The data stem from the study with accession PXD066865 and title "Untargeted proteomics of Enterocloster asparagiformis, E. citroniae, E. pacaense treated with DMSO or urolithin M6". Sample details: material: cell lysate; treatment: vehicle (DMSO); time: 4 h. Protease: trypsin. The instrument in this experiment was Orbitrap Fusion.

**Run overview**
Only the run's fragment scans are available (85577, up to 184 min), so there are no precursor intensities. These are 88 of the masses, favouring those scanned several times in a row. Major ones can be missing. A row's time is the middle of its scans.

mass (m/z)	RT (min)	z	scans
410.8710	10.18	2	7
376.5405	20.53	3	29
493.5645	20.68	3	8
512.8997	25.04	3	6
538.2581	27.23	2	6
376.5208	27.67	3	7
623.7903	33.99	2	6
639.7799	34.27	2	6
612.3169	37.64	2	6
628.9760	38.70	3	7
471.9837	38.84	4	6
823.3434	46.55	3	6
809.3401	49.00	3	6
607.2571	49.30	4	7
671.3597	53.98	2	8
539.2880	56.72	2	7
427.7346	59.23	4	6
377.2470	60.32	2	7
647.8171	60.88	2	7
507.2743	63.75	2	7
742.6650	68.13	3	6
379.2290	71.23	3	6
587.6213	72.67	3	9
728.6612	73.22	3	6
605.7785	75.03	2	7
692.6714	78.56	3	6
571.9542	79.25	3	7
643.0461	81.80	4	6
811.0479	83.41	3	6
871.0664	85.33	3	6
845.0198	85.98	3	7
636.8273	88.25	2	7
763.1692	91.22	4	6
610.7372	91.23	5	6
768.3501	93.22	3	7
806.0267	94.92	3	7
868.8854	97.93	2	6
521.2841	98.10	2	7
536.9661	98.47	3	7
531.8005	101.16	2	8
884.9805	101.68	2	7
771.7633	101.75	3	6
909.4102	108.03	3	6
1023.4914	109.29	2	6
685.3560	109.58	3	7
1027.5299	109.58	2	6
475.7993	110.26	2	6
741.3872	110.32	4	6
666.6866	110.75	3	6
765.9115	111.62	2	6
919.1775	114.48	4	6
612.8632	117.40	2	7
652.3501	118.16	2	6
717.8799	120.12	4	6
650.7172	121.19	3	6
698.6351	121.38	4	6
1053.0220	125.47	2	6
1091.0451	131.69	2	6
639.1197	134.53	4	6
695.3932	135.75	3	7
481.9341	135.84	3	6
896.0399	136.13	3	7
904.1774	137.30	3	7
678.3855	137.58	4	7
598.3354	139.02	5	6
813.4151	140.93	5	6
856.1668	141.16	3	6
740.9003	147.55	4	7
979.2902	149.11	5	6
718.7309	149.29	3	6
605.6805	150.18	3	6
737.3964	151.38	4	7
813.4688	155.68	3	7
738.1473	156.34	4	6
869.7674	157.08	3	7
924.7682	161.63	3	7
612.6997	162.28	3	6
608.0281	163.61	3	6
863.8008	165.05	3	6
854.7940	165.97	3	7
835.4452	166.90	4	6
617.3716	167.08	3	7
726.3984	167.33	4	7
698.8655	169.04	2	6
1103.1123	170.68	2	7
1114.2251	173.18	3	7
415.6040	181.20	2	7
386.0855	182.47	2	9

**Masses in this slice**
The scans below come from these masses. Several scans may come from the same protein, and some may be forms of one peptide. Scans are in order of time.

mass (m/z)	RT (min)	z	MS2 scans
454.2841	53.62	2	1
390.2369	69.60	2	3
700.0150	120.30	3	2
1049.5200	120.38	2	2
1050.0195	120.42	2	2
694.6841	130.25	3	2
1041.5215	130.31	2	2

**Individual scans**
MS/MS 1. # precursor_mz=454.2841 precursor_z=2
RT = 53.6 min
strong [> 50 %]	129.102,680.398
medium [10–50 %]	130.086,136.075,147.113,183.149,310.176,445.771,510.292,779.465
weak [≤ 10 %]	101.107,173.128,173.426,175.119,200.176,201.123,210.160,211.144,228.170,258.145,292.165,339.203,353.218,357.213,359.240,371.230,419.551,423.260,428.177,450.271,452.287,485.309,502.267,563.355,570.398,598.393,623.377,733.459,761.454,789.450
Top candidate: KVGISIYK
Estimated confidence: very high, 99%
Peaks accounted for:
101.107,a1
129.102,y1-H2O
130.086,y1-NH3
136.075,imm(Y)
147.113,y1
173.128,int. IS-CO
200.176,a2
201.123,int. IS
210.160,b2-H2O
211.144,b2-NH3
228.170,b2
258.145,int. GIS
292.165,y2-H2O
310.176,y2
357.213,int. VGIS
371.230,int. GISI
423.260,y3
445.771,precursor-NH3 2+
485.309,b5
510.292,y4
570.398,a6
598.393,b6
623.377,y5
680.398,y6
733.459,a7
761.454,b7
779.465,y7

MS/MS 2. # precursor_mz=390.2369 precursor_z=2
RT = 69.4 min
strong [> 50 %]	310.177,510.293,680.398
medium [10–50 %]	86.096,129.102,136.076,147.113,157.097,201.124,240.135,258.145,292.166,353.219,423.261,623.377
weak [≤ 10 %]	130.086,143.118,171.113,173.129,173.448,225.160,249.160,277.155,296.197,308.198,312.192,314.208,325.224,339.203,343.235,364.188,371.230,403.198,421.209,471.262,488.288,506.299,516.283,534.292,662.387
Compared with scan 1, this peptide measures about 128.09 Da lighter. Shared peaks include that scan's y1, y2, y3, y4, y5 and y6.
Top candidate: VGISIYK
Estimated confidence: very high, 99%
Peaks accounted for:
86.096,imm(L/I)
129.102,a2
130.086,y1-NH3
136.076,imm(Y)
143.118,int. GI-CO
147.113,y1
157.097,b2
171.113,int. GI
173.129,int. IS-CO
201.124,int. IS
240.135,int. GIS-H2O
249.160,int. IY-CO
258.145,int. GIS
277.155,int. IY
292.166,y2-H2O
296.197,int. ISI-H2O
310.177,y2
312.192,y5 2+
314.208,int. ISI
339.203,b4-H2O
364.188,int. SIY
371.230,int. GISI
423.261,y3
510.293,y4
623.377,y5
662.387,y6-H2O
680.398,y6

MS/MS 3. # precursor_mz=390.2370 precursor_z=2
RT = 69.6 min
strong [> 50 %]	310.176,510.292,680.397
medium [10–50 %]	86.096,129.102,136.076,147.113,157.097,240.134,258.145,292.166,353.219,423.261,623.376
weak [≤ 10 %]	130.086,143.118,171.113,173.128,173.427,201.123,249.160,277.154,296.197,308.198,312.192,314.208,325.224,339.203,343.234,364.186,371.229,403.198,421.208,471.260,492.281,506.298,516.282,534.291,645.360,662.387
Same precursor as scan 2 and at about the same time. Recurring here: scan 2's b2, y1, y2, y3, y4, y5, y5 2+ and y6.
Top candidate: VGISIYK
Estimated confidence: very high, 99%
Peaks accounted for:
86.096,imm(L/I)
129.102,a2
130.086,y1-NH3
136.076,imm(Y)
143.118,int. GI-CO
147.113,y1
157.097,b2
171.113,int. GI
173.128,int. IS-CO
201.123,int. IS
240.134,int. GIS-H2O
249.160,int. IY-CO
258.145,int. GIS
277.154,int. IY
292.166,y2-H2O
296.197,int. ISI-H2O
310.176,y2
312.192,y5 2+
314.208,int. ISI
339.203,b4-H2O
364.186,int. SIY
371.229,int. GISI
423.261,y3
492.281,y4-H2O
510.292,y4
623.376,y5
662.387,y6-H2O
680.397,y6

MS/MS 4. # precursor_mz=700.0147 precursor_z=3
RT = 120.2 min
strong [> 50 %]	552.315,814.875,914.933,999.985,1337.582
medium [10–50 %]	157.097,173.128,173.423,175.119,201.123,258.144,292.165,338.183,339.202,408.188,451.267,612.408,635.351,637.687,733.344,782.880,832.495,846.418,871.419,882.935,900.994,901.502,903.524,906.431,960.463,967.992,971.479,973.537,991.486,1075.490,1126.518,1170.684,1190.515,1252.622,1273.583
Top candidate: VGISIYKFDDNFM(ox)TLYR
Estimated confidence: very high, 99%
Peaks accounted for:
157.097,b2
173.128,int. IS-CO
175.119,y1
201.123,int. IS
258.144,int. GIS
292.165,int. YK
338.183,y2
339.202,b4-H2O
451.267,y3
552.315,y4
635.351,y5-CH4SO
733.344,y11 2+
782.880,y12-CH4SO 2+
814.875,y12 2+
846.418,y6
871.419,y13 2+
882.935,y14-CH4SO 2+
914.933,y14 2+
960.463,y7
967.992,y16-CH4SO 2+
971.479,y15 2+
999.985,y16 2+
1075.490,y8
1126.518,y9-CH4SO
1190.515,y9
1252.622,b11
1273.583,y10-CH4SO
1337.582,y10

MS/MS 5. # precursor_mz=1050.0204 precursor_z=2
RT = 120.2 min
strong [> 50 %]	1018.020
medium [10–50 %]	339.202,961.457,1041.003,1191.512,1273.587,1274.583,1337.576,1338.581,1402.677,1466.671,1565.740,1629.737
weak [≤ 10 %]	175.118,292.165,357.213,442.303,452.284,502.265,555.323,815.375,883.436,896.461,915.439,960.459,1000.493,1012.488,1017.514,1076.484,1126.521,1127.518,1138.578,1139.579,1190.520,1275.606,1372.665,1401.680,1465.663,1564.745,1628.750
Top candidate: VGISIYKFDDNFM(ox)TLYR as its M+1 isotope
Estimated confidence: high, 85%
Peaks accounted for:
175.118,y1
339.202,b4-H2O
357.213,b4
452.284,b5-H2O
815.375,b14-H2O 2+
896.461,y7-CH4SO
960.459,y7
961.457,y7 iso1
1017.514,precursor-CH4SO 2+
1018.020,precursor-CH4SO 2+ iso1
1041.003,precursor-NH3 2+
1126.521,y9-CH4SO
1127.518,y9-CH4SO iso1
1138.578,b10
1139.579,b10 iso1
1190.520,y9
1273.587,y10-CH4SO
1274.583,y10-CH4SO iso1
1337.576,y10
1338.581,y10 iso1
1401.680,y11-CH4SO
1402.677,y11-CH4SO iso1
1465.663,y11
1466.671,y11 iso1
1564.745,y12-CH4SO
1565.740,y12-CH4SO iso1
1628.750,y12
1629.737,b14-H2O

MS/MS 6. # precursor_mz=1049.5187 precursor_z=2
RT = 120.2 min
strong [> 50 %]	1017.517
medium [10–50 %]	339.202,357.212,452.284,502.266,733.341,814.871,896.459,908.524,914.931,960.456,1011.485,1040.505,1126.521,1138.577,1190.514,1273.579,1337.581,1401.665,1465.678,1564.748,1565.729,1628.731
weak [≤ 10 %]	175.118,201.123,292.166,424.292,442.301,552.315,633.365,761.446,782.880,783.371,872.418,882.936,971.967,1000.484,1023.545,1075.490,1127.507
The same neutral mass as scan 4, in a different charge state and at about the same time. The peaks in common include that scan's y4, y7, y8, y9, y10, y11 2+, y12 2+ and y14 2+.
Top candidate: VGISIYKFDDNFM(ox)TLYR
Estimated confidence: very high, 99%
Peaks accounted for:
175.118,y1
201.123,int. IS
292.166,int. YK
339.202,b4-H2O
357.212,b4
452.284,b5-H2O
552.315,y4
633.365,b6
733.341,y11 2+
761.446,b7
814.871,y12 2+
872.418,b15-NH3 2+
882.936,y14-CH4SO 2+
896.459,y7-CH4SO
908.524,b8
914.931,y14 2+
960.456,y7
1011.485,y8-CH4SO
1017.517,precursor-CH4SO 2+
1023.545,b9
1040.505,precursor-H2O 2+
1075.490,y8
1126.521,y9-CH4SO
1138.577,b10
1190.514,y9
1273.579,y10-CH4SO
1337.581,y10
1465.678,y11
1564.748,y12-CH4SO
1628.731,y12

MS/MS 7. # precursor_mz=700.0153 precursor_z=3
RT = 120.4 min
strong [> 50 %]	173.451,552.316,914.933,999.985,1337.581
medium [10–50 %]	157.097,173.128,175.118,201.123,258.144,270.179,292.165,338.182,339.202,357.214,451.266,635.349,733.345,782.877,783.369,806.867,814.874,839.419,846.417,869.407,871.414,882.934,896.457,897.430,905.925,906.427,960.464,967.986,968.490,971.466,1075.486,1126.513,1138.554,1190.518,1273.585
Same neutral mass as scan 6, at another charge and at about the same time. The peaks in common include that scan's y4, y7, y8, y9, y10, y11 2+, y12 2+ and y14 2+.
Top candidate: VGISIYKFDDNFM(ox)TLYR
Estimated confidence: very high, 99%
Peaks accounted for:
157.097,b2
173.128,int. IS-CO
175.118,y1
201.123,int. IS
258.144,int. GIS
270.179,b3
292.165,int. YK
338.182,y2
339.202,b4-H2O
357.214,b4
451.266,y3
552.316,y4
635.349,y5-CH4SO
733.345,y11 2+
782.877,y12-CH4SO 2+
814.874,y12 2+
839.419,y13-CH4SO 2+
846.417,y6
871.414,y13 2+
882.934,y14-CH4SO 2+
896.457,y7-CH4SO
905.925,y14-H2O 2+
906.427,y14-NH3 2+
914.933,y14 2+
960.464,y7
967.986,y16-CH4SO 2+
968.490,y16-CH4SO 2+ iso1
971.466,y15 2+
999.985,y16 2+
1075.486,y8
1126.513,y9-CH4SO
1190.518,y9
1273.585,y10-CH4SO
1337.581,y10

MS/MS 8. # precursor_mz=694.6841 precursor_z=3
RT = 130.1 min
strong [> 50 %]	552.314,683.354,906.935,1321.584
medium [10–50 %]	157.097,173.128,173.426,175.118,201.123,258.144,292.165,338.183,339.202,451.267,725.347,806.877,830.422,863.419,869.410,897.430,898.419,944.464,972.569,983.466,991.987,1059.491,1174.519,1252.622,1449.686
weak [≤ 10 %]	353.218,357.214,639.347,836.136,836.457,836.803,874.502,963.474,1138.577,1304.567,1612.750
Compared with scan 4, this peptide measures about 15.99 Da lighter. Recurring here: that scan's b2, b11, y1, y2, y3 and y4. Moved by the same mass: scan 4's y6 to 830.422, y7 to 944.464, y8 to 1059.491, y9 to 1174.519, y10 to 1321.584.
Top candidate: VGISIYKFDDNFMTLYR
Estimated confidence: very high, 99%
Peaks accounted for:
157.097,b2
173.128,int. IS-CO
175.118,y1
201.123,int. IS
258.144,int. GIS
292.165,int. YK
338.183,y2
339.202,b4-H2O
357.214,b4
451.267,y3
552.314,y4
683.354,y5
725.347,y11 2+
806.877,y12 2+
830.422,y6
863.419,y13 2+
898.419,y14-NH3 2+
906.935,y14 2+
944.464,y7
963.474,y15 2+
983.466,y16-NH3 2+
991.987,y16 2+
1059.491,y8
1138.577,b10
1174.519,y9
1252.622,b11
1304.567,y10-NH3
1321.584,y10
1449.686,y11
1612.750,y12

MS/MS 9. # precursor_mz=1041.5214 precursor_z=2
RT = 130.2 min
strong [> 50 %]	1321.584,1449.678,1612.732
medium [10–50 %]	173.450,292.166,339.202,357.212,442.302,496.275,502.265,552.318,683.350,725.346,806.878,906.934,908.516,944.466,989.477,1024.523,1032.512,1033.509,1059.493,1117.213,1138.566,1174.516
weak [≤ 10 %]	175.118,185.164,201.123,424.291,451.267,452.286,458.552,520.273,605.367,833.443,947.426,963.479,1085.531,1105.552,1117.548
The same neutral mass as scan 8, at another charge and at about the same time. The peaks in common include that scan's y9, y10, y11, y11 2+, y12, y12 2+, y14 2+ and y15 2+.
Top candidate: VGISIYKFDDNFMTLYR
Estimated confidence: very high, 99%
Peaks accounted for:
175.118,y1
201.123,int. IS
292.166,int. YK
339.202,b4-H2O
357.212,b4
451.267,y3
452.286,b5-H2O
552.318,y4
683.350,y5
725.346,y11 2+
806.878,y12 2+
906.934,y14 2+
908.516,b8
944.466,y7
963.479,y15 2+
1032.512,precursor-H2O 2+
1059.493,y8
1138.566,b10
1174.516,y9
1321.584,y10
1449.678,y11
1612.732,y12

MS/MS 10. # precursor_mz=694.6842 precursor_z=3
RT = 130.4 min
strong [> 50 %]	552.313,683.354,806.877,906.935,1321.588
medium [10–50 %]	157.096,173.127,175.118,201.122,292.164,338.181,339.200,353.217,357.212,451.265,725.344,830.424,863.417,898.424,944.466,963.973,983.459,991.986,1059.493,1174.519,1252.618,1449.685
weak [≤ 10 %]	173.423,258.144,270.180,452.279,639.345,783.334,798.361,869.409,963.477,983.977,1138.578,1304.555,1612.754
The same precursor as scan 8 and at about the same time. Recurring here: that scan's y11, y11 2+, y12, y12 2+, y13 2+, y14 2+, y15 2+ and y16 2+.
Top candidate: VGISIYKFDDNFMTLYR
Estimated confidence: very high, 99%
Peaks accounted for:
157.096,b2
173.127,int. IS-CO
175.118,y1
201.122,int. IS
258.144,int. GIS
270.180,b3
292.164,int. YK
338.181,y2
339.200,b4-H2O
357.212,b4
451.265,y3
552.313,y4
683.354,y5
725.344,y11 2+
798.361,y12-NH3 2+
806.877,y12 2+
830.424,y6
863.417,y13 2+
898.424,y14-NH3 2+
906.935,y14 2+
944.466,y7
963.477,y15 2+
963.973,y15 2+ iso1
991.986,y16 2+
1059.493,y8
1138.578,b10
1174.519,y9
1252.618,b11
1304.555,y10-NH3
1321.588,y10
1449.685,y11
1612.754,y12

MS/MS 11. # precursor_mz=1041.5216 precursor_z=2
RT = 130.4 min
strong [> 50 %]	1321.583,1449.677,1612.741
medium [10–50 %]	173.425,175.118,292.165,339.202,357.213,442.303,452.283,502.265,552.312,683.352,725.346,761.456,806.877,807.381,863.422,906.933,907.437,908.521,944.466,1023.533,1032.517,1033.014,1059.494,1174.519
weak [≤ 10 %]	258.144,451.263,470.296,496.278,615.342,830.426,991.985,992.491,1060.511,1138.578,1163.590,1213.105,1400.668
Same precursor as scan 9 and at about the same time. The peaks in common include that scan's y8, y9, y10, y11, y11 2+, y12, y12 2+ and y14 2+.
Top candidate: VGISIYKFDDNFMTLYR
Estimated confidence: very high, 99%
Peaks accounted for:
175.118,y1
258.144,int. GIS
292.165,int. YK
339.202,b4-H2O
357.213,b4
442.303,a5
451.263,y3
452.283,b5-H2O
470.296,b5
552.312,y4
615.342,b6-H2O
683.352,y5
725.346,y11 2+
761.456,b7
806.877,y12 2+
807.381,b14-H2O 2+
830.426,y6
863.422,y13 2+
906.933,y14 2+
907.437,y14 2+ iso1
908.521,b8
944.466,y7
991.985,y16 2+
992.491,y16 2+ iso1
1032.517,precursor-H2O 2+
1033.014,precursor-NH3 2+
1059.494,y8
1138.578,b10
1174.519,y9
1321.583,y10
1449.677,y11
1612.741,y12

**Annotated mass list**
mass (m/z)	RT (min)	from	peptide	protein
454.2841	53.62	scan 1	KVGISIYK	D-galactose/methyl-galactoside binding periplasmic protein MglB (A0A3E2VFC3)
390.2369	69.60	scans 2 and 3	VGISIYK	D-galactose/methyl-galactoside binding periplasmic protein MglB (A0A3E2VFC3)
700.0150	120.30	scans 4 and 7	VGISIYKFDDNFM(ox)TLYR	D-galactose/methyl-galactoside binding periplasmic protein MglB (A0A3E2VFC3)
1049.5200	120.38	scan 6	VGISIYKFDDNFM(ox)TLYR	D-galactose/methyl-galactoside binding periplasmic protein MglB (A0A3E2VFC3)
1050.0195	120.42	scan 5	VGISIYKFDDNFM(ox)TLYR as its M+1 isotope	D-galactose/methyl-galactoside binding periplasmic protein MglB (A0A3E2VFC3)
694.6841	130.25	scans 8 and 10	VGISIYKFDDNFMTLYR	D-galactose/methyl-galactoside binding periplasmic protein MglB (A0A3E2VFC3)
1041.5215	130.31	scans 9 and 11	VGISIYKFDDNFMTLYR	D-galactose/methyl-galactoside binding periplasmic protein MglB (A0A3E2VFC3)

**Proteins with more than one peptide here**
- Scans 1, 2, 3, 4, 5, 6, 7, 8, 9, 10 and 11: 3 peptides of D-galactose/methyl-galactoside binding periplasmic protein MglB (ABID13_000051, A0A3E2VFC3, Enterocloster citroniae). These scans cover residues 71-88 of its 375 residues.